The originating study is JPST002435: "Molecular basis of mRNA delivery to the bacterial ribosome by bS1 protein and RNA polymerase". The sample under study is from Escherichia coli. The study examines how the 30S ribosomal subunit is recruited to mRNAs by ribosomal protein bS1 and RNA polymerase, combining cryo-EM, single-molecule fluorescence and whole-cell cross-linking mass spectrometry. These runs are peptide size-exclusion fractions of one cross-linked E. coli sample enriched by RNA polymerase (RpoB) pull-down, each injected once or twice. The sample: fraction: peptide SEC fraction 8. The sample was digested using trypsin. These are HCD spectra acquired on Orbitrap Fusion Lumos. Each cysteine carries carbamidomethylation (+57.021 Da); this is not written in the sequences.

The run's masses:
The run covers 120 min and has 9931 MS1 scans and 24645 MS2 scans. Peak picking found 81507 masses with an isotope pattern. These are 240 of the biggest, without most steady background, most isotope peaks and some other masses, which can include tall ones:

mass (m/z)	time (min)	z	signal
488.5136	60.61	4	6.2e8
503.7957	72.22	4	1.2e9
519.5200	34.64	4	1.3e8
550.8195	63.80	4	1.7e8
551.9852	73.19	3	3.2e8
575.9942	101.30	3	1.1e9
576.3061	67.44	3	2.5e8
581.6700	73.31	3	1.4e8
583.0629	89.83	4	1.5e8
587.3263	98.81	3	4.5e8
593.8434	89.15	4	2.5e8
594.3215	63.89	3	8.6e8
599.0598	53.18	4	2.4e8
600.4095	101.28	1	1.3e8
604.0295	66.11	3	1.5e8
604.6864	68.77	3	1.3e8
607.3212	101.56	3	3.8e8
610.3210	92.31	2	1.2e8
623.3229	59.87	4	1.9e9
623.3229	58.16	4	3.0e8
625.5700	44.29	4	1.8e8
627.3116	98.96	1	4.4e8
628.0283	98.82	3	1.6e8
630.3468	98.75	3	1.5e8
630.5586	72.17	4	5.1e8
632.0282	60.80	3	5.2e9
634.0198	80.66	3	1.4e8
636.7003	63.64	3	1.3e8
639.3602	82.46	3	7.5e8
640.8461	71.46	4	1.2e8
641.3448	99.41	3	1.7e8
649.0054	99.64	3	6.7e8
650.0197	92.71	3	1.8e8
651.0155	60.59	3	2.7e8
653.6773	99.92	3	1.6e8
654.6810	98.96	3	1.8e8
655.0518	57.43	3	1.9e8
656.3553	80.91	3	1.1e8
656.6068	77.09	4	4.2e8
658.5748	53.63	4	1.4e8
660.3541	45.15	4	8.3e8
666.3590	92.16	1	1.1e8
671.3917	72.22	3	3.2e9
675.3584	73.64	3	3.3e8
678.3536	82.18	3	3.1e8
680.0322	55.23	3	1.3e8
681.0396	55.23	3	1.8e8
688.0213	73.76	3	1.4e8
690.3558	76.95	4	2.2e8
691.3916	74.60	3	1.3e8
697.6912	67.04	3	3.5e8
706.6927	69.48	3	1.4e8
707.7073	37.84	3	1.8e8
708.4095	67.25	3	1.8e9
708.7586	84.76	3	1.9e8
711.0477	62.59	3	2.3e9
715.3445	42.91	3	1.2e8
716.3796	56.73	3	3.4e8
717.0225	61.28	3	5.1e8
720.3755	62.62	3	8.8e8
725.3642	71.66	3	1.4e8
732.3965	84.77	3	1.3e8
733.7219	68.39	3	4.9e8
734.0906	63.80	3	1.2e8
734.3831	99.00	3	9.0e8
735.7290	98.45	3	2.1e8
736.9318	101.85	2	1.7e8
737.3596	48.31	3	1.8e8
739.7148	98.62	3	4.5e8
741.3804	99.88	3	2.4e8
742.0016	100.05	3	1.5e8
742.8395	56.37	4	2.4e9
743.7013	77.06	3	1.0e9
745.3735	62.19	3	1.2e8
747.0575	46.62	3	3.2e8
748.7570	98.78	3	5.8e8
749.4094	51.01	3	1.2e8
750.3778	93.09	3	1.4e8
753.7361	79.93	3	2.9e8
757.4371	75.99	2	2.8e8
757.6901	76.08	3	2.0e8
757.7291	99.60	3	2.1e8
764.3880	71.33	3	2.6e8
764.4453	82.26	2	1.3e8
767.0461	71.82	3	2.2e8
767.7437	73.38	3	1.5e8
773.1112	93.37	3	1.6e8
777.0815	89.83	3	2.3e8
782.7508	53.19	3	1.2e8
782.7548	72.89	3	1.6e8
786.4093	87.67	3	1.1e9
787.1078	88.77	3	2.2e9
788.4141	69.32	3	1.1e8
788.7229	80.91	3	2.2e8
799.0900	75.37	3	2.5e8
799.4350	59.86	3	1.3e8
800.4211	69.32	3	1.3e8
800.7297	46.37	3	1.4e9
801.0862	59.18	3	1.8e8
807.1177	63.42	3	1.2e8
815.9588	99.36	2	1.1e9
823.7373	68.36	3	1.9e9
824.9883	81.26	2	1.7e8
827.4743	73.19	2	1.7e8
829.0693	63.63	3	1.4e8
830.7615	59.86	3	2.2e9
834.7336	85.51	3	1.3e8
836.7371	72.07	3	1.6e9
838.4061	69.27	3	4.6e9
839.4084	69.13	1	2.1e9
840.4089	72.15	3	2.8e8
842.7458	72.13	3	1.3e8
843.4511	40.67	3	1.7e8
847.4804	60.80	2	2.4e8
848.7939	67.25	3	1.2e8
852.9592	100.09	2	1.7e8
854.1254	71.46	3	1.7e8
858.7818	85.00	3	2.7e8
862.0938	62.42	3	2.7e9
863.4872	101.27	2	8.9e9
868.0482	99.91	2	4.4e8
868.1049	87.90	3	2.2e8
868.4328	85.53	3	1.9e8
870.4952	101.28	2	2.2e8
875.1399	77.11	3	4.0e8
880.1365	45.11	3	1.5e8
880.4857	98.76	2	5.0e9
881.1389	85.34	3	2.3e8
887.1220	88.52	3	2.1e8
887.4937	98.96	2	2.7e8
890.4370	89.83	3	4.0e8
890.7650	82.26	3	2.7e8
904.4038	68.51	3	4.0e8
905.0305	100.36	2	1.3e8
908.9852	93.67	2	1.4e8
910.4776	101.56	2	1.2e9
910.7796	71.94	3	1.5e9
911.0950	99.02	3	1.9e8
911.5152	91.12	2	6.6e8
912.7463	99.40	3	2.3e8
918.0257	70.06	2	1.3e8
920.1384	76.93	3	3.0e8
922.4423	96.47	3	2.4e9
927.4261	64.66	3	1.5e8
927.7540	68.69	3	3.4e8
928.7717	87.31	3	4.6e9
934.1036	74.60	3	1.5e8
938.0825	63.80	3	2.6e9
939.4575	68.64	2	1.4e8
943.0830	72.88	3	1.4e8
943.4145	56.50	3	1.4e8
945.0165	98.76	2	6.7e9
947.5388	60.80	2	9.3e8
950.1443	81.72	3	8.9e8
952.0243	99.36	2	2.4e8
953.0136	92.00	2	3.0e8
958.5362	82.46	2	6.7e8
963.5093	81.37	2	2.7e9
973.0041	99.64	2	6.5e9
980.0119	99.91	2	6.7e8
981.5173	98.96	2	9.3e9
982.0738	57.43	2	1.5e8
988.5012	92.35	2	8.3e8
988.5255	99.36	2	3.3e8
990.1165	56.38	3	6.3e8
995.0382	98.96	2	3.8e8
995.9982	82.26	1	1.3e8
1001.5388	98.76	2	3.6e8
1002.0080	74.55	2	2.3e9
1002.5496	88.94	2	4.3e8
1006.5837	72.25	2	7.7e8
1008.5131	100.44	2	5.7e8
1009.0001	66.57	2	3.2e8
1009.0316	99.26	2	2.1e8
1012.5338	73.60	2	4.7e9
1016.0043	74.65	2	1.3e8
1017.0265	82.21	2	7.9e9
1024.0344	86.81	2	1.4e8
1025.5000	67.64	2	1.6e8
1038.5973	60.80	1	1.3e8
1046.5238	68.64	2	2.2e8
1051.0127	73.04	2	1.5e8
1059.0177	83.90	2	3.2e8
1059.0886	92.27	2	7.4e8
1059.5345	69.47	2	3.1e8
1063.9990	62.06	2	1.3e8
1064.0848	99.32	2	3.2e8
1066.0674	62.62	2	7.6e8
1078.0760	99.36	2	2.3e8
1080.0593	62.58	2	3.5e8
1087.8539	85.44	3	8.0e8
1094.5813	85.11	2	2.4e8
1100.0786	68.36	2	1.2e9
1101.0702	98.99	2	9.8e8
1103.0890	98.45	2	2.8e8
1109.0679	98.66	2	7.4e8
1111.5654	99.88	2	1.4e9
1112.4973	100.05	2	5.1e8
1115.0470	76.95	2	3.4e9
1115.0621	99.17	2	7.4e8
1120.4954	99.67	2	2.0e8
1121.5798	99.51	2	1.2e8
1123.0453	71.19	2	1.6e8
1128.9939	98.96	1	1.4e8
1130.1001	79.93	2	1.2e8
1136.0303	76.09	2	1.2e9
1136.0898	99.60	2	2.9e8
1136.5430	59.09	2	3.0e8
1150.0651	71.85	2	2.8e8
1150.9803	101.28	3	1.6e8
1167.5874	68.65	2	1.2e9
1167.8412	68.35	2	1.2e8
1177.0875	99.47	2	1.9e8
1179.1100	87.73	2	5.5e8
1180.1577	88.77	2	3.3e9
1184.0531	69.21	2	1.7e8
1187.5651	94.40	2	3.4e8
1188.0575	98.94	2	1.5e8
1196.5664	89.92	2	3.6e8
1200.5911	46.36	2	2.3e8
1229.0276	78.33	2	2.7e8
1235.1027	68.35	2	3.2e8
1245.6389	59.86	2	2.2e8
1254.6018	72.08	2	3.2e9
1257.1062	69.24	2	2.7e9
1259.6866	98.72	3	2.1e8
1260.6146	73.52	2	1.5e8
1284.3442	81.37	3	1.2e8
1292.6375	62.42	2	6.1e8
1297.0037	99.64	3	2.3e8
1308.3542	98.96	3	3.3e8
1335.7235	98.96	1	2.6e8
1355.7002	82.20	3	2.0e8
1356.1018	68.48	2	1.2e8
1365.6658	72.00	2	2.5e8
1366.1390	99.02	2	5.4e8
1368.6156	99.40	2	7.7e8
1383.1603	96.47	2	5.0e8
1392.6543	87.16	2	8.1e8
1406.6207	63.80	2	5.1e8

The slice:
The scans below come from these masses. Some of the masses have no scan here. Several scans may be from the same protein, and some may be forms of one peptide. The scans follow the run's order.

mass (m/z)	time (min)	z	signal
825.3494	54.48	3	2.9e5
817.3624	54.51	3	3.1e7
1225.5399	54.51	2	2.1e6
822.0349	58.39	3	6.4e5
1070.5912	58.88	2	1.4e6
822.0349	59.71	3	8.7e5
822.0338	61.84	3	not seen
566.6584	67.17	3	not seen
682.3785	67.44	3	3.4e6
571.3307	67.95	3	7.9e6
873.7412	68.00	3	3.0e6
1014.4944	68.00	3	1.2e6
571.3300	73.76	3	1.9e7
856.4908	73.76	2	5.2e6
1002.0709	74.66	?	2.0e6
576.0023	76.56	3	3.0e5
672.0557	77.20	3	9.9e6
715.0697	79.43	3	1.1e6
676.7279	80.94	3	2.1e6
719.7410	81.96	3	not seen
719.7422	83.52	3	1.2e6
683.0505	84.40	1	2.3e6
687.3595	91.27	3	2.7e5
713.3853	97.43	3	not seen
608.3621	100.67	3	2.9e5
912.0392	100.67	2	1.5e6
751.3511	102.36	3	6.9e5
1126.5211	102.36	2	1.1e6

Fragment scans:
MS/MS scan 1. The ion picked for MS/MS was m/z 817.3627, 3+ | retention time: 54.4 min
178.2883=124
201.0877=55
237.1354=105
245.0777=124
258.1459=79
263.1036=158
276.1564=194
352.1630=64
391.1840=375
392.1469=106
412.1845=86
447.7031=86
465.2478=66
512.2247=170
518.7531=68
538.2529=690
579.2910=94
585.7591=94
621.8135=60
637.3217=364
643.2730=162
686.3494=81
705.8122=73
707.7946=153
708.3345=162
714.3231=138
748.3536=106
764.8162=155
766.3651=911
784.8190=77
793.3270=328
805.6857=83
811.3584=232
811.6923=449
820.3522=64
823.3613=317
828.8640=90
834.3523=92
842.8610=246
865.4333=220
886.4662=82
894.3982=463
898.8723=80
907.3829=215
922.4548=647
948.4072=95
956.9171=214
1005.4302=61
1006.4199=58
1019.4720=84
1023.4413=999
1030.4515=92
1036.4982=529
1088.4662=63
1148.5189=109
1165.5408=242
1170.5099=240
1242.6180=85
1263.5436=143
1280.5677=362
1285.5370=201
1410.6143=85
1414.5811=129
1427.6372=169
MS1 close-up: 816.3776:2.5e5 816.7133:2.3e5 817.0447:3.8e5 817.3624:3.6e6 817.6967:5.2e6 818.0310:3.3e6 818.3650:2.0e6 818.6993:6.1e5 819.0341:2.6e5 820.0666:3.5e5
Fragment annotation: int AE 201.0877; b2+ 237.1354; int ED 245.0777; y2-H2O+ 258.1459; int FD 263.1036; y2+ 276.1564; b3+ 352.1630; y3+ 391.1840; int EFD 392.1469; b7++ 412.1845; b8++ 447.7031; b4+ 465.2478; b9++ 512.2247; y9++ 518.7531; y4+ 538.2529; b5+ 579.2910; b10++ 585.7591; y5+ 637.3217; b11++ 643.2730; y12-NH3++ 705.8122; b12++ 707.7946; b6+ 708.3345; y12++ 714.3231; y6-H2O+ 748.3536; b13++ 764.8162; y6+ 766.3651; b14-NH3++ 784.8190; b14++ 793.3270; p-H2O+++ 811.3584; p-NH3+++ 811.6923; b7+ 823.3613; b15-NH3++ 834.3523; b15++ 842.8610; y7+ 865.4333; b8+ 894.3982; b16-NH3++ 898.8723; b16++ 907.3829; y8+ 922.4548; b17-NH3++ 948.4072; b17++ 956.9171; b9-H2O+ 1005.4302; b9-NH3+ 1006.4199; y9-NH3+ 1019.4720; b9+ 1023.4413; b18++ 1030.4515; y9+ 1036.4982; y10-NH3+ 1148.5189; y10+ 1165.5408; b10+ 1170.5099; y11-NH3+ 1263.5436; y11+ 1280.5677; b11+ 1285.5370; y12-NH3+ 1410.6143; b12+ 1414.5811; y12+ 1427.6372
Sequence: VHDLNEDAEFDENGVEVFDEK 99%
Protein: RNA polymerase sigma factor RpoS (rpoS, P13445)

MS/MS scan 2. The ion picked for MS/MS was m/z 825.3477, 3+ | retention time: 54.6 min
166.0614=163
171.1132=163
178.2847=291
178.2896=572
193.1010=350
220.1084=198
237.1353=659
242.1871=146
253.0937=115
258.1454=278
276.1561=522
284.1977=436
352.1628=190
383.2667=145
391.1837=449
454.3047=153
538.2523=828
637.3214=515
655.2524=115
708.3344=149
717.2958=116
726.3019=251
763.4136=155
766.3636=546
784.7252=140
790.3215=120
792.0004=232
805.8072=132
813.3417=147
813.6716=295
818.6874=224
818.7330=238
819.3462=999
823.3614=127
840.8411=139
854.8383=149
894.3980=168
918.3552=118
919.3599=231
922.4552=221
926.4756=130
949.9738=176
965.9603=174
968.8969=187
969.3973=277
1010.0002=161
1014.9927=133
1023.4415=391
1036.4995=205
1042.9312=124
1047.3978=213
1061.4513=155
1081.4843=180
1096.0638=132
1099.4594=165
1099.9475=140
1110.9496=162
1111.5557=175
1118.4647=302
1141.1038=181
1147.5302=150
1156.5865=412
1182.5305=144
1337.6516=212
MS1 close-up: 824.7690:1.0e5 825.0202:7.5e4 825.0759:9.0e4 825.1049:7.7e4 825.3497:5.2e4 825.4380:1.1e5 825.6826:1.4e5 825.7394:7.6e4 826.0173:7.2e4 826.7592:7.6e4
Compared with scan 1, the neutral mass is about 23.96 Da heavier. The peaks in common include scan 1's b8+, y2+, y3+, y4+, y5+, y6+, y8+ and y9+. Moved by the same mass, divided by the ion's charge: that scan's b9+ to 1047.3978, b11++ to 655.2524, b15++ to 854.8383, b16++ to 919.3599, b17++ to 968.8969.
Fragment annotation: b2+ 237.1353; int HD 253.0937; y2-H2O+ 258.1454; y2+ 276.1561; b3+ 352.1628; y3+ 391.1837; y4+ 538.2523; y5+ 637.3214; b11++ 655.2524; b6+ 708.3344; y6+ 766.3636; p-H2O+++ 819.3462; b7+ 823.3614; b15++ 854.8383; b8+ 894.3980; b16++ 919.3599; y8+ 922.4552; b17++ 968.8969; b17++ isotope 969.3973; y9+ 1036.4995; b9+ 1047.3978; b19++ 1099.9475; y19-NH3++ 1110.9496; y10-H2O+ 1147.5302
Sequence: VHDLNEDAEFDENGVEVFDEK and an aluminium ion in place of three protons (+23.958 Da), position not fixed by the fragments 90%
Protein: RNA polymerase sigma factor RpoS (rpoS, P13445)

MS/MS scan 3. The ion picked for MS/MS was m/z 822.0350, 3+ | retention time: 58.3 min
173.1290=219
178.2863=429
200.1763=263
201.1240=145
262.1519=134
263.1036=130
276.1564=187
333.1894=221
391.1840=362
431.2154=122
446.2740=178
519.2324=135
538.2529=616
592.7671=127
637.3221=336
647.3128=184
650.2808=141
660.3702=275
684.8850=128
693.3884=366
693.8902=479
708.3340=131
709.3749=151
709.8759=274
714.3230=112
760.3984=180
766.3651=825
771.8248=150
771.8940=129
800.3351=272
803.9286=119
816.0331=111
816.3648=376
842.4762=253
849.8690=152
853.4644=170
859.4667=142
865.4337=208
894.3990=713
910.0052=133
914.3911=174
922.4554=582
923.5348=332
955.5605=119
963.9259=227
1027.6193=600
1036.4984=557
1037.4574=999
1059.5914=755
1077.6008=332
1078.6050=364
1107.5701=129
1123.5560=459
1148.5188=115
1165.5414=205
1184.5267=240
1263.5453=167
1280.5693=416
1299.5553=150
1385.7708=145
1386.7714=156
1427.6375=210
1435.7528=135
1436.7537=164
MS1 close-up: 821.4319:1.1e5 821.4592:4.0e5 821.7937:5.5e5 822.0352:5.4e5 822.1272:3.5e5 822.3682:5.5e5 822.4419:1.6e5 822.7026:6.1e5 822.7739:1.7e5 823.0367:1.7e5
Against scan 1, this peptide measures about 14.02 Da heavier. Recurring here: that scan's y6+, y7+, y8+, y9+, y10+, y11+, y12+ and y12++. Moved by the same mass, divided by the ion's charge: scan 1's b9+ to 1037.4574, b9++ to 519.2324, b10+ to 1184.5267, b10++ to 592.7671, b11+ to 1299.5553.
Fragment annotation: int FD 263.1036; y2+ 276.1564; y3+ 391.1840; b9++ 519.2324; y4+ 538.2529; b10++ 592.7671; y5+ 637.3221; b11++ 650.2808; b6+ 708.3340; y12++ 714.3230; y6+ 766.3651; b13++ 771.8248; b14++ 800.3351; p-H2O+++ 816.0331; p-NH3+++ 816.3648; b15++ 849.8690; y7+ 865.4337; b8+ 894.3990; b16++ 914.3911; y8+ 922.4554; b17++ 963.9259; y9+ 1036.4984; b9+ 1037.4574; y10-NH3+ 1148.5188; y10+ 1165.5414; b10+ 1184.5267; y11-NH3+ 1263.5453; y11+ 1280.5693; b11+ 1299.5553; y12+ 1427.6375
Sequence: VHDLNEDAE(me)FDENGVEVFDEK 90%
Protein: RNA polymerase sigma factor RpoS (rpoS, P13445)

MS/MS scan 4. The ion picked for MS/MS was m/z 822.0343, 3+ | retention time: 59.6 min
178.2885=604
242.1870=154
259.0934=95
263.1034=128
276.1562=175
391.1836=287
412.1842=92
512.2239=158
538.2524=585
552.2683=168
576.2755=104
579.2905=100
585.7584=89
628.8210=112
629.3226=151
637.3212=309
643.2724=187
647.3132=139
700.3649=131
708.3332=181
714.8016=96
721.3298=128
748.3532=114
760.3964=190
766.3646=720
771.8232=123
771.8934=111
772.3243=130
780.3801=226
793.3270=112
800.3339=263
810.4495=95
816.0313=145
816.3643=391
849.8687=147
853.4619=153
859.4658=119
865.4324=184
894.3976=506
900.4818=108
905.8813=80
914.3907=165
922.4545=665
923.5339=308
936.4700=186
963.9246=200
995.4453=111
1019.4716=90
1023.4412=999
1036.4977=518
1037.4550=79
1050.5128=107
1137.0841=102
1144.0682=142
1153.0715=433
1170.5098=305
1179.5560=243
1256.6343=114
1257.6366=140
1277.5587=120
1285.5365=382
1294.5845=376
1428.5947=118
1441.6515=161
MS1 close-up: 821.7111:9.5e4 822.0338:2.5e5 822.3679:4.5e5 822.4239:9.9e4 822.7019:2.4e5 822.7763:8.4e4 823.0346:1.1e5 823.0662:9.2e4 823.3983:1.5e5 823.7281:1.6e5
Same precursor as scan 3. A modification may sit on another residue here, which would move the fragments between the two sites. Shared peaks include that scan's y2+, y3+, y4+, y5+, y6+, y7+, y8+ and y9+.
Fragment annotation: int DE(me) 259.0934; int FD 263.1034; y2+ 276.1562; y3+ 391.1836; b7++ 412.1842; b9++ 512.2239; y4+ 538.2524; b5+ 579.2905; b10++ 585.7584; y5+ 637.3212; b11++ 643.2724; b6+ 708.3332; b12++ 714.8016; y12++ 721.3298; y6-H2O+ 748.3532; y6+ 766.3646; b13++ 771.8232; b13++ isotope 772.3243; b14++ 800.3339; p-H2O+++ 816.0313; p-NH3+++ 816.3643; b15++ 849.8687; y7+ 865.4324; b8+ 894.3976; b16-NH3++ 905.8813; b16++ 914.3907; y8+ 922.4545; b17++ 963.9246; a9+ 995.4453; y9-NH3+ 1019.4716; b9+ 1023.4412; y9+ 1036.4977; b18++ 1037.4550; b10+ 1170.5098; y10+ 1179.5560; y11-NH3+ 1277.5587; b11+ 1285.5365; y11+ 1294.5845; b12+ 1428.5947; y12+ 1441.6515
Sequence: VHDLNEDAEFDE(me)NGVEVFDEK 90%
Protein: RNA polymerase sigma factor RpoS (rpoS, P13445)

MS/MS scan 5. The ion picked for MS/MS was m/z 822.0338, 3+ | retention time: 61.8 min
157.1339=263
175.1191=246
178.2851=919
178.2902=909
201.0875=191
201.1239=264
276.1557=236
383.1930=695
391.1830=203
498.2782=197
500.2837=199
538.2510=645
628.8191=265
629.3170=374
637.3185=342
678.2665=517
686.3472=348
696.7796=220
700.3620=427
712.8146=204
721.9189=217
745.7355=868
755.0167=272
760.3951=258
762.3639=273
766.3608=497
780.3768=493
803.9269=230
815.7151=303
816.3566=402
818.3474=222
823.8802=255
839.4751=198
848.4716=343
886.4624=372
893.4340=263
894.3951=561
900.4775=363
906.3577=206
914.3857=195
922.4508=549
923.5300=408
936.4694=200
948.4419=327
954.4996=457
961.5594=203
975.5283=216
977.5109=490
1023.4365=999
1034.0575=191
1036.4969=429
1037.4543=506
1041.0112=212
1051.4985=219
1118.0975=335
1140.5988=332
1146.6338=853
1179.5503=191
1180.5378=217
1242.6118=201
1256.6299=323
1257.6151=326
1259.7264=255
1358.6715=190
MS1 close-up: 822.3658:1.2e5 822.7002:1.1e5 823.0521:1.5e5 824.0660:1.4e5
The same precursor as scan 4, but 2 min later. Recurring here: that scan's y2+, y3+, y4+, y5+, y6+, y8+, y9+ and y10+.
Fragment annotation: y2+ 276.1557; y3+ 391.1830; y4+ 538.2510; y5+ 637.3185; y12-NH3++ 712.8146; y6+ 766.3608; p-NH3+++ 816.3566; b8+ 894.3951; b16++ 914.3857; y8+ 922.4508; b9+ 1023.4365; y9+ 1036.4969; b18++ 1037.4543; y10+ 1179.5503
Sequence: VHDLNEDAEFDE(me)NGVEVFDEK 75%; or VHDLNEDAEFDENGVE(me)VFDEK 10%; or VHDLNEDAE(me)FDENGVEVFDEK 5%
The doubt is over which residue is modified.
Protein: RNA polymerase sigma factor RpoS (rpoS, P13445)

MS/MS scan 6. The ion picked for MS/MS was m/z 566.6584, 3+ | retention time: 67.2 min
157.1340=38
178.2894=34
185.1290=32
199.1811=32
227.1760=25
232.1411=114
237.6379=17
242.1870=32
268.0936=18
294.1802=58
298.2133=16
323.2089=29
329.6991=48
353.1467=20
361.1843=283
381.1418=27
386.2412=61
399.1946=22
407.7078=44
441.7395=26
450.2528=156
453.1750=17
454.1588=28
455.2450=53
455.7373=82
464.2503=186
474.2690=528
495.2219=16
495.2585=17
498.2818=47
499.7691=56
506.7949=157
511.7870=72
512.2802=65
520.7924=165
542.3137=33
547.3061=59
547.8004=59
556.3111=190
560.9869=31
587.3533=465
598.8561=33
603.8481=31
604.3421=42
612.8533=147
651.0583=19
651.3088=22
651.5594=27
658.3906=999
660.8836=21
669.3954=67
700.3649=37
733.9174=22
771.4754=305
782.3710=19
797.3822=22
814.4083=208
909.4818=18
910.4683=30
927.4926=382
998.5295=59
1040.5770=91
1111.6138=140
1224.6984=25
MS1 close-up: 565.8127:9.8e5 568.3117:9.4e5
Fragment annotation: int LA-CO 157.1340; int LA 185.1290; int LL-CO 199.1811; int LL 227.1760; y2+ 232.1411; y4++ 237.6379; b2+ 242.1870; y5++ 294.1802; int LLA 298.2133; y6++ 329.6991; y3+ 361.1843; y7++ 386.2412; b8-NH3++ 399.1946; b8++ 407.7078; b9-H2O++ 455.2450; b9-NH3++ 455.7373; b9++ 464.2503; y4+ 474.2690; b10-H2O++ 511.7870; b10-NH3++ 512.2802; b10++ 520.7924; b11-H2O++ 547.3061; b11-NH3++ 547.8004; b11++ 556.3111; p-NH3+++ 560.9869; y5+ 587.3533; b12-H2O++ 603.8481; b12-NH3++ 604.3421; b12++ 612.8533; y6+ 658.3906; b13-NH3++ 660.8836; b13++ 669.3954; b7+ 700.3649; b14++ 733.9174; y7+ 771.4754; b8-NH3+ 797.3822; b8+ 814.4083; b9-H2O+ 909.4818; b9-NH3+ 910.4683; b9+ 927.4926; b10+ 1040.5770; b11+ 1111.6138; b12+ 1224.6984
Sequence: LKGNTGENLLALLEGR 99%
Protein: Small ribosomal subunit protein uS4 (rpsD, P0A7W0)

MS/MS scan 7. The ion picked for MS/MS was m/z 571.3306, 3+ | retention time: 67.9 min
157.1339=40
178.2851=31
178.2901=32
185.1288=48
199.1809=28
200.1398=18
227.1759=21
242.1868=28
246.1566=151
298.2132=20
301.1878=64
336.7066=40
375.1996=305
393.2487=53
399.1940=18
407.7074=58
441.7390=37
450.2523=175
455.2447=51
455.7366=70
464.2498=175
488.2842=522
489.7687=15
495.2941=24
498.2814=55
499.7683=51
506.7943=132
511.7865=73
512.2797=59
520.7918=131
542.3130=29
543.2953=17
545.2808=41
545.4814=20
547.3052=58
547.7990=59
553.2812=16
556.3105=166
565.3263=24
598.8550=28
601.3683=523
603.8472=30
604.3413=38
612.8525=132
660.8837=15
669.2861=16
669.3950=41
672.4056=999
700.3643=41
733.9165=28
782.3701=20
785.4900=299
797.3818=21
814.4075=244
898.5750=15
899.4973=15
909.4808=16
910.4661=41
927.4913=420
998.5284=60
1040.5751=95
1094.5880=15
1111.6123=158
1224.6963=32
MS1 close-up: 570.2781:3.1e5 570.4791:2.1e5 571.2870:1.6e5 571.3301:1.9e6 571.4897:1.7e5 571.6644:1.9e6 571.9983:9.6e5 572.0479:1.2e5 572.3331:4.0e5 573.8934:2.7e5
Relative to scan 6, the neutral mass is about 14.02 Da heavier. Recurring here: that scan's b10+, b10++, b11+, b11++, b12+, b12++, b13++ and b14++. Shifted by that mass, divided by the ion's charge: that scan's y2+ to 246.1566, y3+ to 375.1996, y4+ to 488.2842, y5+ to 601.3683, y5++ to 301.1878.
Fragment annotation: int LA-CO 157.1339; int LA 185.1288; int LL-CO 199.1809; int LL 227.1759; b2+ 242.1868; y2+ 246.1566; int LLA 298.2132; y5++ 301.1878; y6++ 336.7066; y3+ 375.1996; y7++ 393.2487; b8-NH3++ 399.1940; b8++ 407.7074; b9-H2O++ 455.2447; b9-NH3++ 455.7366; b9++ 464.2498; y4+ 488.2842; b10-H2O++ 511.7865; b10-NH3++ 512.2797; b10++ 520.7918; b11-H2O++ 547.3052; b11-NH3++ 547.7990; b11++ 556.3105; p-H2O+++ 565.3263; y5+ 601.3683; b12-H2O++ 603.8472; b12-NH3++ 604.3413; b12++ 612.8525; b13-NH3++ 660.8837; b13++ 669.3950; y6+ 672.4056; b7+ 700.3643; b14++ 733.9165; y7+ 785.4900; b8-NH3+ 797.3818; b8+ 814.4075; y8+ 898.5750; a9+ 899.4973; b9-H2O+ 909.4808; b9-NH3+ 910.4661; b9+ 927.4913; b10+ 1040.5751; b11-NH3+ 1094.5880; b11+ 1111.6123; b12+ 1224.6963
Sequence: LKGNTGENLLALLEGR(me) 75%; or LKGNTGENLLALLE(me)GR 15%
The doubt is over which residue is modified.
Protein: Small ribosomal subunit protein uS4 (rpsD, P0A7W0)

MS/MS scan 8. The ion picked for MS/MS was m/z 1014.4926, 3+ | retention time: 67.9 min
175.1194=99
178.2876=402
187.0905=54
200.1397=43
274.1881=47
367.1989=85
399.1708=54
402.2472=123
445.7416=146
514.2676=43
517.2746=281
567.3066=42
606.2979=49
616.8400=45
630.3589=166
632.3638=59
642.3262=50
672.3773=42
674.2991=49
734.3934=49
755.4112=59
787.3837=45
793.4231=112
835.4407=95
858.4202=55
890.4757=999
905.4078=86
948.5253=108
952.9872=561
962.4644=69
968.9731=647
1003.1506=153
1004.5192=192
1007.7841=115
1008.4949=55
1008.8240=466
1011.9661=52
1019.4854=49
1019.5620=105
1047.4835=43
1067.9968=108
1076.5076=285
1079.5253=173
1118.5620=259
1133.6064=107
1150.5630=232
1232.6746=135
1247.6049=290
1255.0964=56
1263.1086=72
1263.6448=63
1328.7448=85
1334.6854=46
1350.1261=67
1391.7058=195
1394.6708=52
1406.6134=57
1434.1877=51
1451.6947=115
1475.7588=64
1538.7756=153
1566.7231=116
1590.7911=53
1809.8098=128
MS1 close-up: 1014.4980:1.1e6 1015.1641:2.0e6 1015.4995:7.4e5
Fragment annotation: y1+ 175.1194; y2+ 274.1881; y3+ 402.2472; y7++ 445.7416; y4+ 517.2746; b10++ 567.3066; int PTMYI 606.2979; b11++ 616.8400; y5+ 630.3589; b6+ 672.3773; b14-NH3++ 787.3837; y6+ 793.4231; b7+ 835.4407; y7+ 890.4757; y15++ 905.4078; b8+ 948.5253; b17++ 962.4644; y8+ 1004.5192; p-H2O+++ 1008.4949; p-NH3+++ 1008.8240; y17++ 1011.9661; b18++ 1019.4854; b9+ 1019.5620; y18++ 1047.4835; b19-NH3++ 1067.9968; b19++ 1076.5076; y9+ 1118.5620; b10+ 1133.6064; b11+ 1232.6746; y10+ 1247.6049; b22++ 1263.1086; y23++ 1350.1261; y11+ 1394.6708; b25++ 1434.1877; y12+ 1451.6947; b13+ 1475.7588; y13+ 1566.7231; b14+ 1590.7911; y15+ 1809.8098
Sequence: TLKPTMYIANVNEDGFENNPYLDQVR 90%
Protein: Ribosome-binding ATPase YchF (ychF, P0ABU3)

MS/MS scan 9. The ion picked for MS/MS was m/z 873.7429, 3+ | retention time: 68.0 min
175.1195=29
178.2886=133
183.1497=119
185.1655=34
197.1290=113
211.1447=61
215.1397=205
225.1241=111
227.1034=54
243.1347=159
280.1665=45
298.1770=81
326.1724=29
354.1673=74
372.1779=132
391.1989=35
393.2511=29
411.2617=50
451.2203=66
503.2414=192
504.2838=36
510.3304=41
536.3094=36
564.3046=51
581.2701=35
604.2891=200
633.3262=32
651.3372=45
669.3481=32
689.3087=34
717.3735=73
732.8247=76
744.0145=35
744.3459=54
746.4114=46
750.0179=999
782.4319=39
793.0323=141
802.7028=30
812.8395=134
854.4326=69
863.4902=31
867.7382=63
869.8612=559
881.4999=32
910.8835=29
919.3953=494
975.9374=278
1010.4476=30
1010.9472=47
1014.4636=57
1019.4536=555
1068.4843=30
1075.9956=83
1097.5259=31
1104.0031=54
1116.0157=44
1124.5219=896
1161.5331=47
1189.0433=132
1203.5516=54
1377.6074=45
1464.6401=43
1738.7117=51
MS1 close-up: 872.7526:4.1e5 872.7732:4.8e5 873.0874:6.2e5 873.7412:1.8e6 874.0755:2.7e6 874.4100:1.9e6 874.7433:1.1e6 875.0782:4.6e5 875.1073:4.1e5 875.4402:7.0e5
Fragment annotation: y1+ 175.1195; int PL-CO 183.1497; int PL 211.1447; a2+ 215.1397; b2-H2O+ 225.1241; int EP 227.1034; b2+ 243.1347; int PLS-H2O 280.1665; int PLS 298.1770; b3-H2O+ 354.1673; b3+ 372.1779; int PLSL 411.2617; b4-H2O+ 451.2203; y4+ 503.2414; int PLSLV 510.3304; b5-H2O+ 564.3046; y9++ 581.2701; y5+ 604.2891; b6-H2O+ 651.3372; b6+ 669.3481; y11++ 689.3087; y6+ 717.3735; y12++ 732.8247; y19+++ 750.0179; b7+ 782.4319; y20+++ 793.0323; y13++ 812.8395; y7+ 854.4326; b8-H2O+ 863.4902; p-H2O+++ 867.7382; y14++ 869.8612; b8+ 881.4999; y15-NH3++ 910.8835; y15++ 919.3953; y16++ 975.9374; y17-H2O++ 1010.4476; y17-NH3++ 1010.9472; y8+ 1014.4636; y17++ 1019.4536; y18++ 1075.9956; y19-NH3++ 1116.0157; y19++ 1124.5219; y9+ 1161.5331; y20++ 1189.0433; y11+ 1377.6074; y12+ 1464.6401; y14+ 1738.7117
Sequence: ELEPLSLVNCSSEFCHITPACR 99%
Protein: HTH-type transcriptional repressor NsrR (nsrR, P0AF65)

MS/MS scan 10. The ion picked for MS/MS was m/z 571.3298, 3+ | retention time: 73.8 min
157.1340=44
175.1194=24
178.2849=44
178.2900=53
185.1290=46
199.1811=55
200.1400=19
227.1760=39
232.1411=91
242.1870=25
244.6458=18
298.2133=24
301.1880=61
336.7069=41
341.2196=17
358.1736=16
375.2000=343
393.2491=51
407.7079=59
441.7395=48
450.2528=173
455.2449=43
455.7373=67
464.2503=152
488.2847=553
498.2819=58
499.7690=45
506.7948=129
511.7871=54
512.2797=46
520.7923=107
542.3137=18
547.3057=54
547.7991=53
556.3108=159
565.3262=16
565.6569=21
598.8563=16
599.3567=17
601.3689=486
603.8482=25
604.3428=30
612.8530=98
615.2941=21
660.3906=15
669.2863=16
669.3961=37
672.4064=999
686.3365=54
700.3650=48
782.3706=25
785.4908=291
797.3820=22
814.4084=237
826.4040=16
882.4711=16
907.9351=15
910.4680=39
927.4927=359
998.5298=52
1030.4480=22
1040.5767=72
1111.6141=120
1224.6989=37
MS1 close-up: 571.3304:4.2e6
Compared with scan 6, the neutral mass is about 14.01 Da heavier. Shared peaks include scan 6's b10+, b10++, b11+, b11++, b12+, b12++, b13++ and y2+. Shifted by that mass, divided by the ion's charge: scan 6's y3+ to 375.2000, y4+ to 488.2847, y4++ to 244.6458, y5+ to 601.3689, y5++ to 301.1880.
Fragment annotation: int LA-CO 157.1340; y1+ 175.1194; int LA 185.1290; int LL-CO 199.1811; int LL 227.1760; y2+ 232.1411; b2+ 242.1870; y4++ 244.6458; int LLA 298.2133; y5++ 301.1880; y6++ 336.7069; int NLL 341.2196; y3-NH3+ 358.1736; y3+ 375.2000; y7++ 393.2491; b8++ 407.7079; b9-H2O++ 455.2449; b9-NH3++ 455.7373; b9++ 464.2503; y4+ 488.2847; b10-H2O++ 511.7871; b10-NH3++ 512.2797; b10++ 520.7923; b11-H2O++ 547.3057; b11-NH3++ 547.7991; b11++ 556.3108; p-H2O+++ 565.3262; p-NH3+++ 565.6569; y5+ 601.3689; b12-H2O++ 603.8482; b12-NH3++ 604.3428; b12++ 612.8530; b13-H2O++ 660.3906; b13++ 669.3961; y6+ 672.4064; b7+ 700.3650; y7+ 785.4908; b8-NH3+ 797.3820; b8+ 814.4084; b9-NH3+ 910.4680; b9+ 927.4927; b10+ 1040.5767; b11+ 1111.6141; b12+ 1224.6989
Sequence: LKGNTGENLLALLE(me)GR 90%
Protein: Small ribosomal subunit protein uS4 (rpsD, P0A7W0)

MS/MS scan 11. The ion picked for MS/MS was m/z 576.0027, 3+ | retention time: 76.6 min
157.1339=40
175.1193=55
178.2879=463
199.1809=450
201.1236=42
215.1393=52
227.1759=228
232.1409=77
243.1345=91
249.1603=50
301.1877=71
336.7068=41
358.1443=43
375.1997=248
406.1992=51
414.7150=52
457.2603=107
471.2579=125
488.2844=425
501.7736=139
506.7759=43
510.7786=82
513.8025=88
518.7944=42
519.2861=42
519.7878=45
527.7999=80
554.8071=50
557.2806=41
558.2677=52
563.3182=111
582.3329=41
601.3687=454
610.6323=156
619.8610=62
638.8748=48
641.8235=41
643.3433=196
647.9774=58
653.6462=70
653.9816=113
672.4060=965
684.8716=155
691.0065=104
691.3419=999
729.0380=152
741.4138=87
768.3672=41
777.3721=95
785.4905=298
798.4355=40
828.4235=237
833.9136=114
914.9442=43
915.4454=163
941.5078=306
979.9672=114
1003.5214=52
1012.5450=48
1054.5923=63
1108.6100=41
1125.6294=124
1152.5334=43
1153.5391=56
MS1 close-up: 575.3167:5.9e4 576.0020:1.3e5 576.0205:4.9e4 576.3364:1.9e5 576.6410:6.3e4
Against scan 10, this peptide measures about 14.02 Da heavier. Recurring here: that scan's y2+, y3+, y4+, y5+, y5++, y6+, y6++ and y7+. Moved by the same mass, divided by the ion's charge: scan 10's b8+ to 828.4235, b8++ to 414.7150, b9+ to 941.5078, b9++ to 471.2579, b10+ to 1054.5923.
Fragment annotation: y1+ 175.1193; int LL-CO 199.1809; int LL 227.1759; y2+ 232.1409; y5++ 301.1877; y6++ 336.7068; y3+ 375.1997; b8-NH3++ 406.1992; b8++ 414.7150; b9++ 471.2579; y4+ 488.2844; b10-H2O++ 518.7944; b10-NH3++ 519.2861; b10-NH3++ isotope 519.7878; b10++ 527.7999; b11-NH3++ 554.8071; b11++ 563.3182; y5+ 601.3687; b12++ 619.8610; y6+ 672.4060; y7+ 785.4905; b8+ 828.4235; b9+ 941.5078; b10+ 1054.5923; b11-NH3+ 1108.6100; b11+ 1125.6294
Sequence: LKGNTGE(me)NLLALLE(me)GR 80%; or LK(me)GNTGENLLALLE(me)GR 10%
The doubt is over which residue is modified.
Protein: Small ribosomal subunit protein uS4 (rpsD, P0A7W0)

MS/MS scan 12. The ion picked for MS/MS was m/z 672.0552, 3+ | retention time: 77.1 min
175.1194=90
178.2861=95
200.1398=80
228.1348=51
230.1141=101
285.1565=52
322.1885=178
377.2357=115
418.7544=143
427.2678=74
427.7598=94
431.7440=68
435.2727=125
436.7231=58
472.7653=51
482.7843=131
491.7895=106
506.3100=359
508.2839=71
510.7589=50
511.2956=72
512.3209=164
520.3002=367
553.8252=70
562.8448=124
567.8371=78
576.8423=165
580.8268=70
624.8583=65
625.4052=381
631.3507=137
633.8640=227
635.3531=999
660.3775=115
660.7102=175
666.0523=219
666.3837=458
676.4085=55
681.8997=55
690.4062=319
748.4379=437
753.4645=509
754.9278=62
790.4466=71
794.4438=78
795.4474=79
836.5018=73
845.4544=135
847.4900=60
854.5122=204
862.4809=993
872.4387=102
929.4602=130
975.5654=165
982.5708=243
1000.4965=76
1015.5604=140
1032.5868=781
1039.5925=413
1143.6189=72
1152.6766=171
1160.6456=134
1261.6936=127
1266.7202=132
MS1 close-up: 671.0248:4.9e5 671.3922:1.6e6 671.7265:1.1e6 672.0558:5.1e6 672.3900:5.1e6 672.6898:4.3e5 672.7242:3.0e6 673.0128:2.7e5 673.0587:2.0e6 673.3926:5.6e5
Fragment annotation: y1+ 175.1194; int LN-CO 200.1398; int LN 228.1348; int QT 230.1141; int GLN 285.1565; y2+ 322.1885; b6++ 377.2357; b7-H2O++ 418.7544; b7++ 427.7598; y7++ 431.7440; y3+ 435.2727; b8-H2O++ 482.7843; b8++ 491.7895; y4+ 506.3100; y9-NH3++ 508.2839; b9-H2O++ 511.2956; b4+ 512.3209; b9++ 520.3002; b10-H2O++ 567.8371; b10++ 576.8423; y10++ 580.8268; b11-H2O++ 624.8583; b5+ 625.4052; y11++ 631.3507; b11++ 633.8640; y5+ 635.3531; p-H2O+++ 666.0523; p-NH3+++ 666.3837; b12-NH3++ 681.8997; b12++ 690.4062; y6+ 748.4379; b6+ 753.4645; b13++ 754.9278; b14++ 790.4466; b7-H2O+ 836.5018; y7-NH3+ 845.4544; b7+ 854.5122; y7+ 862.4809; y8+ 975.5654; b8+ 982.5708; y9-NH3+ 1015.5604; y9+ 1032.5868; b9+ 1039.5925; y10-NH3+ 1143.6189; b10+ 1152.6766; y10+ 1160.6456; y11+ 1261.6936; b11+ 1266.7202
Sequence: LREILQTQGLNIEALFR 99%
Protein: RNA polymerase sigma factor RpoS (rpoS, P13445)

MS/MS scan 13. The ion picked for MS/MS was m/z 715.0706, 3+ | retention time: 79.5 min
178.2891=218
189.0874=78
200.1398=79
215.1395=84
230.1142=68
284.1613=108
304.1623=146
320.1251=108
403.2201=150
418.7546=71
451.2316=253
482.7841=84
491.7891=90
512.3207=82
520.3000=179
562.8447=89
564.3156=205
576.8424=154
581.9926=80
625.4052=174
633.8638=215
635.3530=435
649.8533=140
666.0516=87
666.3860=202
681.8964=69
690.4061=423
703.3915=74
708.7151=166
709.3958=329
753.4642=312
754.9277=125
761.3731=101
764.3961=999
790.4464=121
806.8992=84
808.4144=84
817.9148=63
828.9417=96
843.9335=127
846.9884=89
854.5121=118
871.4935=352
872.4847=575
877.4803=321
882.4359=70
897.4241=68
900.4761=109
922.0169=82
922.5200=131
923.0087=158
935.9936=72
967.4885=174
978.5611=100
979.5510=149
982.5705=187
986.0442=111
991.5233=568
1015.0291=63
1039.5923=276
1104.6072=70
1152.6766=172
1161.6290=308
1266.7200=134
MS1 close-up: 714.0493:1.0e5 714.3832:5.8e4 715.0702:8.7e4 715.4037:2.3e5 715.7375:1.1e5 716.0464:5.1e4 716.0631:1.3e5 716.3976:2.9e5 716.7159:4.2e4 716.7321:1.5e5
Compared with scan 12, this peptide measures about 129.05 Da heavier. The peaks in common include scan 12's b9++, b10+, b10++, b11+, b11++, b12++, b13++ and b14++. Moved by the same mass: that scan's y1+ to 304.1623 (y2+ here), y2+ to 451.2316 (y3+ here), y3+ to 564.3156 (y4+ here), y4+ to 635.3530 (y5+ here), y5+ to 764.3961 (y6+ here).
Fragment annotation: int QT 230.1142; y2+ 304.1623; b7-H2O++ 418.7546; y3+ 451.2316; b8-H2O++ 482.7841; b8++ 491.7891; b4+ 512.3207; b9++ 520.3000; y4+ 564.3156; b10++ 576.8424; b5+ 625.4052; b11++ 633.8638; y5+ 635.3530; b12-NH3++ 681.8964; b12++ 690.4061; p-NH3+++ 709.3958; b6+ 753.4642; b13++ 754.9277; y6+ 764.3961; b14++ 790.4464; b15++ 846.9884; b7+ 854.5121; y7+ 877.4803; b8+ 982.5705; y8+ 991.5233; b9+ 1039.5923; y9+ 1104.6072; b10+ 1152.6766; y10+ 1161.6290; b11+ 1266.7200
Sequence: LREILQTQGLNIEALFRE 99%
Protein: RNA polymerase sigma factor RpoS (rpoS, P13445)

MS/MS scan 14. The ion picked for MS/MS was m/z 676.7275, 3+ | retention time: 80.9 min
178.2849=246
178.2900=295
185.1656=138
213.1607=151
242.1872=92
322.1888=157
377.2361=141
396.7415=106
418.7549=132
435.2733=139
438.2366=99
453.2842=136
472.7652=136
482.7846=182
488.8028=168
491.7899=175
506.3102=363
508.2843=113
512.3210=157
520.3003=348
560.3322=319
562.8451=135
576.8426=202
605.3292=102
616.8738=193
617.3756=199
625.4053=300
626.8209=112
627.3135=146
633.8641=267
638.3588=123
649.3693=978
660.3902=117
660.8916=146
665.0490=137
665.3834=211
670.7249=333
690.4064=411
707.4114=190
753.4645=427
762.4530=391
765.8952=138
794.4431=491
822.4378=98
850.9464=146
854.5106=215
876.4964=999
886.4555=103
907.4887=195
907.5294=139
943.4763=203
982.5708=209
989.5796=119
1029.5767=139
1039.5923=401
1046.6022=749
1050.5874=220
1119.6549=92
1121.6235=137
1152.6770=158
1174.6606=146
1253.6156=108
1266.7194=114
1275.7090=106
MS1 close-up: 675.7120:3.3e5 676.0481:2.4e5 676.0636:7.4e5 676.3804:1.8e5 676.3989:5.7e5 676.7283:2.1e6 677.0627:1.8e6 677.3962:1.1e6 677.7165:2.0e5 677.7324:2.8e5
Relative to scan 12, the neutral mass is about 14.02 Da heavier. Recurring here: scan 12's b10+, b10++, b11+, b11++, b12++, y2+, y3+ and y4+. Shifted by that mass: that scan's y5+ to 649.3693, y6+ to 762.4530, y7+ to 876.4964, y8+ to 989.5796, y9+ to 1046.6022.
Fragment annotation: y2+ 322.1888; b6++ 377.2361; b7-H2O++ 418.7549; y3+ 435.2733; b8-H2O++ 482.7846; b8++ 491.7899; y4+ 506.3102; b4+ 512.3210; b9++ 520.3003; b10++ 576.8426; b5+ 625.4053; b11++ 633.8641; y11++ 638.3588; y5+ 649.3693; p-H2O+++ 670.7249; b12++ 690.4064; b6+ 753.4645; y6+ 762.4530; b7+ 854.5106; y7+ 876.4964; b8+ 982.5708; y8+ 989.5796; y9-NH3+ 1029.5767; b9+ 1039.5923; y9+ 1046.6022; b10+ 1152.6770; y10+ 1174.6606; b11+ 1266.7194; y11+ 1275.7090
Sequence: LREILQTQGLNIE(me)ALFR 90%
Protein: RNA polymerase sigma factor RpoS (rpoS, P13445)

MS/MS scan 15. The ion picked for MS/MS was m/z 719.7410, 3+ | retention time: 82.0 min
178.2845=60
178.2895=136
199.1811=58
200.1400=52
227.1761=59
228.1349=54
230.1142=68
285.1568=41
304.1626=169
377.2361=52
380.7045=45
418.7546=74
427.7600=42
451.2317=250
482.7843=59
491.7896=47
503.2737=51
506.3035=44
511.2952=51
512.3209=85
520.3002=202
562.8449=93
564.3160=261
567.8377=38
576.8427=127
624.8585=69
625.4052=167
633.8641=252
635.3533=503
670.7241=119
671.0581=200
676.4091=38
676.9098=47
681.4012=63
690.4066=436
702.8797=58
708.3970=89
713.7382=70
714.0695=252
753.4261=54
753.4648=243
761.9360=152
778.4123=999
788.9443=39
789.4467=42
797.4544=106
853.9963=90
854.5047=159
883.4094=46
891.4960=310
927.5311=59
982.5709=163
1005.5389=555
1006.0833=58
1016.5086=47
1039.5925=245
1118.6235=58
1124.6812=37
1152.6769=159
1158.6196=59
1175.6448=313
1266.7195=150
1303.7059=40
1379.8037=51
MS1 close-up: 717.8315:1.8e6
Relative to scan 13, the neutral mass is about 14.01 Da heavier. Recurring here: that scan's b10++, b11+, b11++, b12++, y2+, y3+, y4+ and y5+. Shifted by that mass, divided by the ion's charge: that scan's b13++ to 761.9360, b14++ to 797.4544, b15++ to 853.9963, y6+ to 778.4123, y7+ to 891.4960.
Fragment annotation: int IL-CO 199.1811; int LN-CO 200.1400; int IL 227.1761; int LN 228.1349; int QT 230.1142; int GLN 285.1568; y2+ 304.1626; b6++ 377.2361; y6-H2O++ 380.7045; b7-H2O++ 418.7546; b7++ 427.7600; y3+ 451.2317; b8-H2O++ 482.7843; b8++ 491.7896; y8++ 503.2737; b9-H2O++ 511.2952; b4+ 512.3209; b9++ 520.3002; y4+ 564.3160; b10-H2O++ 567.8377; b10++ 576.8427; b11-H2O++ 624.8585; b5+ 625.4052; b11++ 633.8641; y5+ 635.3533; b12-H2O++ 681.4012; b12++ 690.4066; y12++ 702.8797; p-H2O+++ 713.7382; p-NH3+++ 714.0695; b13-NH3++ 753.4261; b6+ 753.4648; b13++ 761.9360; y6+ 778.4123; b14-NH3++ 788.9443; b14-NH3++ isotope 789.4467; b14++ 797.4544; b15++ 853.9963; b7+ 854.5047; y7+ 891.4960; b16++ 927.5311; b8+ 982.5709; y8+ 1005.5389; b9+ 1039.5925; y9+ 1118.6235; a10+ 1124.6812; b10+ 1152.6769; y10-NH3+ 1158.6196; y10+ 1175.6448; b11+ 1266.7195; y11+ 1303.7059; b12+ 1379.8037
Sequence: LREILQTQGLNIE(me)ALFRE 90%
Protein: RNA polymerase sigma factor RpoS (rpoS, P13445)

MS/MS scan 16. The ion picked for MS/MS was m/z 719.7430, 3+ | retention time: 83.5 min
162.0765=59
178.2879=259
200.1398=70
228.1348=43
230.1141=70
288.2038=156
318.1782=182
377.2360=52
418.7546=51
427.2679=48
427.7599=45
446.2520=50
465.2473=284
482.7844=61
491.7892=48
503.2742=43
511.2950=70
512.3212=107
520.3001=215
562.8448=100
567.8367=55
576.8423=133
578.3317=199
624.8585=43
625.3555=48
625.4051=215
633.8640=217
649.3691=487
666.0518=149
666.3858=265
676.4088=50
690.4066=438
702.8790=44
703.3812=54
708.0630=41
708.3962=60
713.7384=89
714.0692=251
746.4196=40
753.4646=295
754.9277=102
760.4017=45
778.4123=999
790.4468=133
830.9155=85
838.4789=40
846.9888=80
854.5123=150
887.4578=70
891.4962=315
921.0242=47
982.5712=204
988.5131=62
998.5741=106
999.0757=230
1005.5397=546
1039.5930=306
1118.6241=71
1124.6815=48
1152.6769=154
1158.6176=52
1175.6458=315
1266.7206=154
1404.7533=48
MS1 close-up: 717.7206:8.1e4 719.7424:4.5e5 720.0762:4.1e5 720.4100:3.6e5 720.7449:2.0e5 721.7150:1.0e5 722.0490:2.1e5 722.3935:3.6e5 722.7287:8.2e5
Same precursor as scan 15, but 2 min later. A modification may sit on another residue here, which would move the fragments between the two sites. Recurring here: scan 15's b12++, y6+, y7+, y8+, y8++, y9+, y10+ and y12++.
Fragment annotation: y1+ 162.0765; int LN-CO 200.1398; int LN 228.1348; int QT 230.1141; y2+ 318.1782; b6++ 377.2360; b7-H2O++ 418.7546; b7++ 427.7599; y7++ 446.2520; y3+ 465.2473; b8-H2O++ 482.7844; b8++ 491.7892; y8++ 503.2742; b9-H2O++ 511.2950; b4+ 512.3212; b9++ 520.3001; b10-H2O++ 567.8367; b10++ 576.8423; y4+ 578.3317; b11-H2O++ 624.8585; b11-NH3++ 625.3555; b5+ 625.4051; b11++ 633.8640; y5+ 649.3691; b12++ 690.4066; y12++ 702.8790; y12++ isotope 703.3812; p-H2O+++ 713.7384; p-NH3+++ 714.0692; b13-NH3++ 746.4196; b6+ 753.4646; b13++ 754.9277; y6-H2O+ 760.4017; y6+ 778.4123; b14++ 790.4468; b15-NH3++ 838.4789; b15++ 846.9888; b7+ 854.5123; y7+ 891.4962; b8+ 982.5712; y8-NH3+ 988.5131; b17++ 998.5741; b17++ isotope 999.0757; y8+ 1005.5397; b9+ 1039.5930; y9+ 1118.6241; a10+ 1124.6815; b10+ 1152.6769; y10-NH3+ 1158.6176; y10+ 1175.6458; b11+ 1266.7206; y12+ 1404.7533
Sequence: LREILQTQGLNIEALFRE(me) 90%
Protein: RNA polymerase sigma factor RpoS (rpoS, P13445)

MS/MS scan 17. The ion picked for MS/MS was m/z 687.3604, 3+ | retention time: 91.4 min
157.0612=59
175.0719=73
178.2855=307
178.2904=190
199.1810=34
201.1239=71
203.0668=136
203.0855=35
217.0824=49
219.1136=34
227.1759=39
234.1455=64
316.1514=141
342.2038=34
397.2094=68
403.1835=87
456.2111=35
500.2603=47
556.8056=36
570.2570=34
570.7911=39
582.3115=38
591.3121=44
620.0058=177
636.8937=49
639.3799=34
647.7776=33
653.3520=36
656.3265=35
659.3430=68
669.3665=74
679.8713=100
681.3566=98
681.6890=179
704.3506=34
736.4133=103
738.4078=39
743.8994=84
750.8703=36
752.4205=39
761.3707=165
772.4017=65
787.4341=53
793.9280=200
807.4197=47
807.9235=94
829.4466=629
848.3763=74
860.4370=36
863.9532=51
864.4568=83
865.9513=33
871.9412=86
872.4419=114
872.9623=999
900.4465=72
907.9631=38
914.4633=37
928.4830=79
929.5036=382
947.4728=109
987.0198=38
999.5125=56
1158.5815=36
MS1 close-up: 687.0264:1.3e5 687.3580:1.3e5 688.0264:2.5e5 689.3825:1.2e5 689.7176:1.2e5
Fragment annotation: a2+ 175.0719; int LI-CO 199.1810; int LS 201.1239; b2+ 203.0668; int LI 227.1759; y2+ 234.1455; b3+ 316.1514; y3+ 397.2094; b4+ 403.1835; b5-H2O+ 456.2111; y15+++ 582.3115; y16+++ 620.0058; y5+ 653.3520; y11++ 679.8713; p-H2O+++ 681.3566; p-NH3+++ 681.6890; y12++ 736.4133; y6+ 752.4205; y13++ 793.9280; y14++ 829.4466; y15-H2O++ 863.9532; y15-NH3++ 864.4568; y15++ 872.9623; y16++ 929.5036; y17++ 987.0198
Sequence: SDLSADINEHLIVE(me)LYSK 85%
Protein: Small ribosomal subunit protein uS4 (rpsD, P0A7W0)

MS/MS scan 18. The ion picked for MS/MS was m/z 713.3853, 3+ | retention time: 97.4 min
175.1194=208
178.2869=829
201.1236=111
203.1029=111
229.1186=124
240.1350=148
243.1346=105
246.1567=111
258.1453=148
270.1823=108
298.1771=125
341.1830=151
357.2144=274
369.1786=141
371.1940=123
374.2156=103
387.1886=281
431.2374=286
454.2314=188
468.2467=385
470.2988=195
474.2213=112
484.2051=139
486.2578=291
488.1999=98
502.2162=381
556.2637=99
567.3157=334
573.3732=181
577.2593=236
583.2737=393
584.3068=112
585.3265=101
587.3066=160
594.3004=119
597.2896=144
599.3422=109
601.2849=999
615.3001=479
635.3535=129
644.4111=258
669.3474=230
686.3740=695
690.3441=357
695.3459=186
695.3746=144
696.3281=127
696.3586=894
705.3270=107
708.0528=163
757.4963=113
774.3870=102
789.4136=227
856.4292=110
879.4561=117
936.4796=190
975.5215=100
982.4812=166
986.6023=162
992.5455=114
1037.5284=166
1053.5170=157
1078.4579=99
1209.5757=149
Fragment annotation: y1+ 175.1194; y2+ 246.1567; y5+ 573.3732; y6+ 644.4111; y7+ 757.4963; b8+ 774.3870; y10+ 986.6023
Sequence: NASMTVIGAGSYGTALAITLAR 90%
Protein: Glycerol-3-phosphate dehydrogenase [NAD(P)+] (gpsA, P0A6S9)

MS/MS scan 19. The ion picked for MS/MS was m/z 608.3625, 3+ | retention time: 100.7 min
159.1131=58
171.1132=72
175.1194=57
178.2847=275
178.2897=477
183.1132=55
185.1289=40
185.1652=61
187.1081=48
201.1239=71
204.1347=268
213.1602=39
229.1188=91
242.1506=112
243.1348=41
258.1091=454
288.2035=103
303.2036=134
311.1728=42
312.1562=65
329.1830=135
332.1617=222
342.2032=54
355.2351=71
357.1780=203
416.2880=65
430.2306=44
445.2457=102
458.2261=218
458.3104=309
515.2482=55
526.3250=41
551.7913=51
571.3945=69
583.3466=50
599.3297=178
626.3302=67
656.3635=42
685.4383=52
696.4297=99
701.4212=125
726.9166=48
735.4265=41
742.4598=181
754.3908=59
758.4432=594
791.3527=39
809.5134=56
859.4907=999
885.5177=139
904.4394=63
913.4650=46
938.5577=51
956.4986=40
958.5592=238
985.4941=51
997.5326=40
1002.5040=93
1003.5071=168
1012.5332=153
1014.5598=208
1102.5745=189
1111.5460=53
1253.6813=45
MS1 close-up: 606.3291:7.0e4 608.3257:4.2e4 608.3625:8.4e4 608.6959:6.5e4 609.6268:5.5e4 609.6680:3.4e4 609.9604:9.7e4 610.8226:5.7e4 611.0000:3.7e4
Fragment annotation: b2+ 171.1132; y1+ 175.1194; b3+ 242.1506; y2+ 288.2035; b4+ 355.2351; y4+ 458.3104; y5+ 571.3945; b6+ 583.3466; y6+ 685.4383; b7+ 696.4297; y7+ 742.4598; b8+ 809.5134; y8+ 885.5177; b9+ 938.5577; y9-NH3+ 997.5326; y9+ 1014.5598
Sequence: GLALLDLIEE(me)GNLGLIR 90%
Protein: RNA polymerase sigma factor RpoS (rpoS, P13445)

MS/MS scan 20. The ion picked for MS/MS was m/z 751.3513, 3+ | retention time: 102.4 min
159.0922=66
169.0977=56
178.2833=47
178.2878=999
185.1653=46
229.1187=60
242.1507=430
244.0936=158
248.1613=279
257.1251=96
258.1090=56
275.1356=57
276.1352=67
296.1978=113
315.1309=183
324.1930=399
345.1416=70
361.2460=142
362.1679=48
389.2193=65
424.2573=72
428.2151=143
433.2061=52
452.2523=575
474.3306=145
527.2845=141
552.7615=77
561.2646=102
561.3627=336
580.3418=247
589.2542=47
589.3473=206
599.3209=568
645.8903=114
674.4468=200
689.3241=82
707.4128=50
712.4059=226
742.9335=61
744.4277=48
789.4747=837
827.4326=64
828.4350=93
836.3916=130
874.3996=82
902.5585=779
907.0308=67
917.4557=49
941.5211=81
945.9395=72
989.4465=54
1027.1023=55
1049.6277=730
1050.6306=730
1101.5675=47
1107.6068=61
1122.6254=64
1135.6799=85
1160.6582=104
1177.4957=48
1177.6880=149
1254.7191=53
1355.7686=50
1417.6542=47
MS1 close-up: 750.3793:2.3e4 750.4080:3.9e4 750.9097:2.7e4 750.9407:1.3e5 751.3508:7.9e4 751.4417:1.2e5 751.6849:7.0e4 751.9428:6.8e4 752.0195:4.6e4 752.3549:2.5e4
Fragment annotation: immonium W 159.0922; b2+ 244.0936; y2-H2O+ 257.1251; y2-NH3+ 258.1090; y2+ 275.1356; b3+ 315.1309; y3-NH3+ 345.1416; y3+ 362.1679; b4+ 428.2151; y4+ 433.2061; b5+ 527.2845; y5+ 561.2646; y6+ 689.3241; y7+ 836.3916; b8+ 874.3996
Sequence: DQALVTDMWENLFQQASQQ 90%
Protein: Uncharacterized protein YfcL (yfcL, P64541)

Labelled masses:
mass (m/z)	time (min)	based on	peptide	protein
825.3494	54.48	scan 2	VHDLNEDAEFDENGVEVFDEK with an aluminium ion in place of three protons (+23.958 Da); the site is not settled	rpoS
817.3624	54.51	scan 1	VHDLNEDAEFDENGVEVFDEK	rpoS
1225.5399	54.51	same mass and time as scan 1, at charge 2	VHDLNEDAEFDENGVEVFDEK	rpoS
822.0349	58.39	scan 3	VHDLNEDAE(me)FDENGVEVFDEK	rpoS
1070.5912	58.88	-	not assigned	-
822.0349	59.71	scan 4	VHDLNEDAEFDE(me)NGVEVFDEK	rpoS
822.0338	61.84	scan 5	VHDLNEDAEFDE(me)NGVEVFDEK (site uncertain)	rpoS
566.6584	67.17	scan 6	LKGNTGENLLALLEGR	rpsD
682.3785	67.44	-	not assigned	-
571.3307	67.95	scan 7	LKGNTGENLLALLEGR(me) (site uncertain)	rpsD
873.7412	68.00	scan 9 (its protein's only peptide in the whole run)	ELEPLSLVNCSSEFCHITPACR	nsrR (rests on one peptide)
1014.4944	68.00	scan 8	TLKPTMYIANVNEDGFENNPYLDQVR	ychF
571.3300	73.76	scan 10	LKGNTGENLLALLE(me)GR	rpsD
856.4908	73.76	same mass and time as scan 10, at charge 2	LKGNTGENLLALLE(me)GR	rpsD
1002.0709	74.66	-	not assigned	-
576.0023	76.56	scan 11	LKGNTGE(me)NLLALLE(me)GR (site uncertain)	rpsD
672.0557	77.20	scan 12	LREILQTQGLNIEALFR	rpoS
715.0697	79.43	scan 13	LREILQTQGLNIEALFRE	rpoS
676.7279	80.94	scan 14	LREILQTQGLNIE(me)ALFR	rpoS
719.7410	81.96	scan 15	LREILQTQGLNIE(me)ALFRE	rpoS
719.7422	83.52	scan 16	LREILQTQGLNIEALFRE(me)	rpoS
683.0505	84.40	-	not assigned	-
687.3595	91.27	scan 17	SDLSADINEHLIVE(me)LYSK	rpsD
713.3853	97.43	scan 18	NASMTVIGAGSYGTALAITLAR	gpsA
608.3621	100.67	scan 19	GLALLDLIEE(me)GNLGLIR	rpoS
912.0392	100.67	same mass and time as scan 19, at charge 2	GLALLDLIEE(me)GNLGLIR	rpoS
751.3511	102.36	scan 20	DQALVTDMWENLFQQASQQ	yfcL
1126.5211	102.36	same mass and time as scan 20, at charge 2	DQALVTDMWENLFQQASQQ	yfcL

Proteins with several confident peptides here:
- Scans 1, 2, 3, 4, 5, 12, 13, 14, 15, 16 and 19: 4 peptides of RNA polymerase sigma factor RpoS (rpoS, P13445). These scans cover residues 8-28, 113-129 and 313-330 of its 330 residues.
- Scans 6, 7, 10, 11 and 17: 2 peptides of Small ribosomal subunit protein uS4 (rpsD, P0A7W0). These scans cover residues 82-97 and 189-206 of its 206 residues.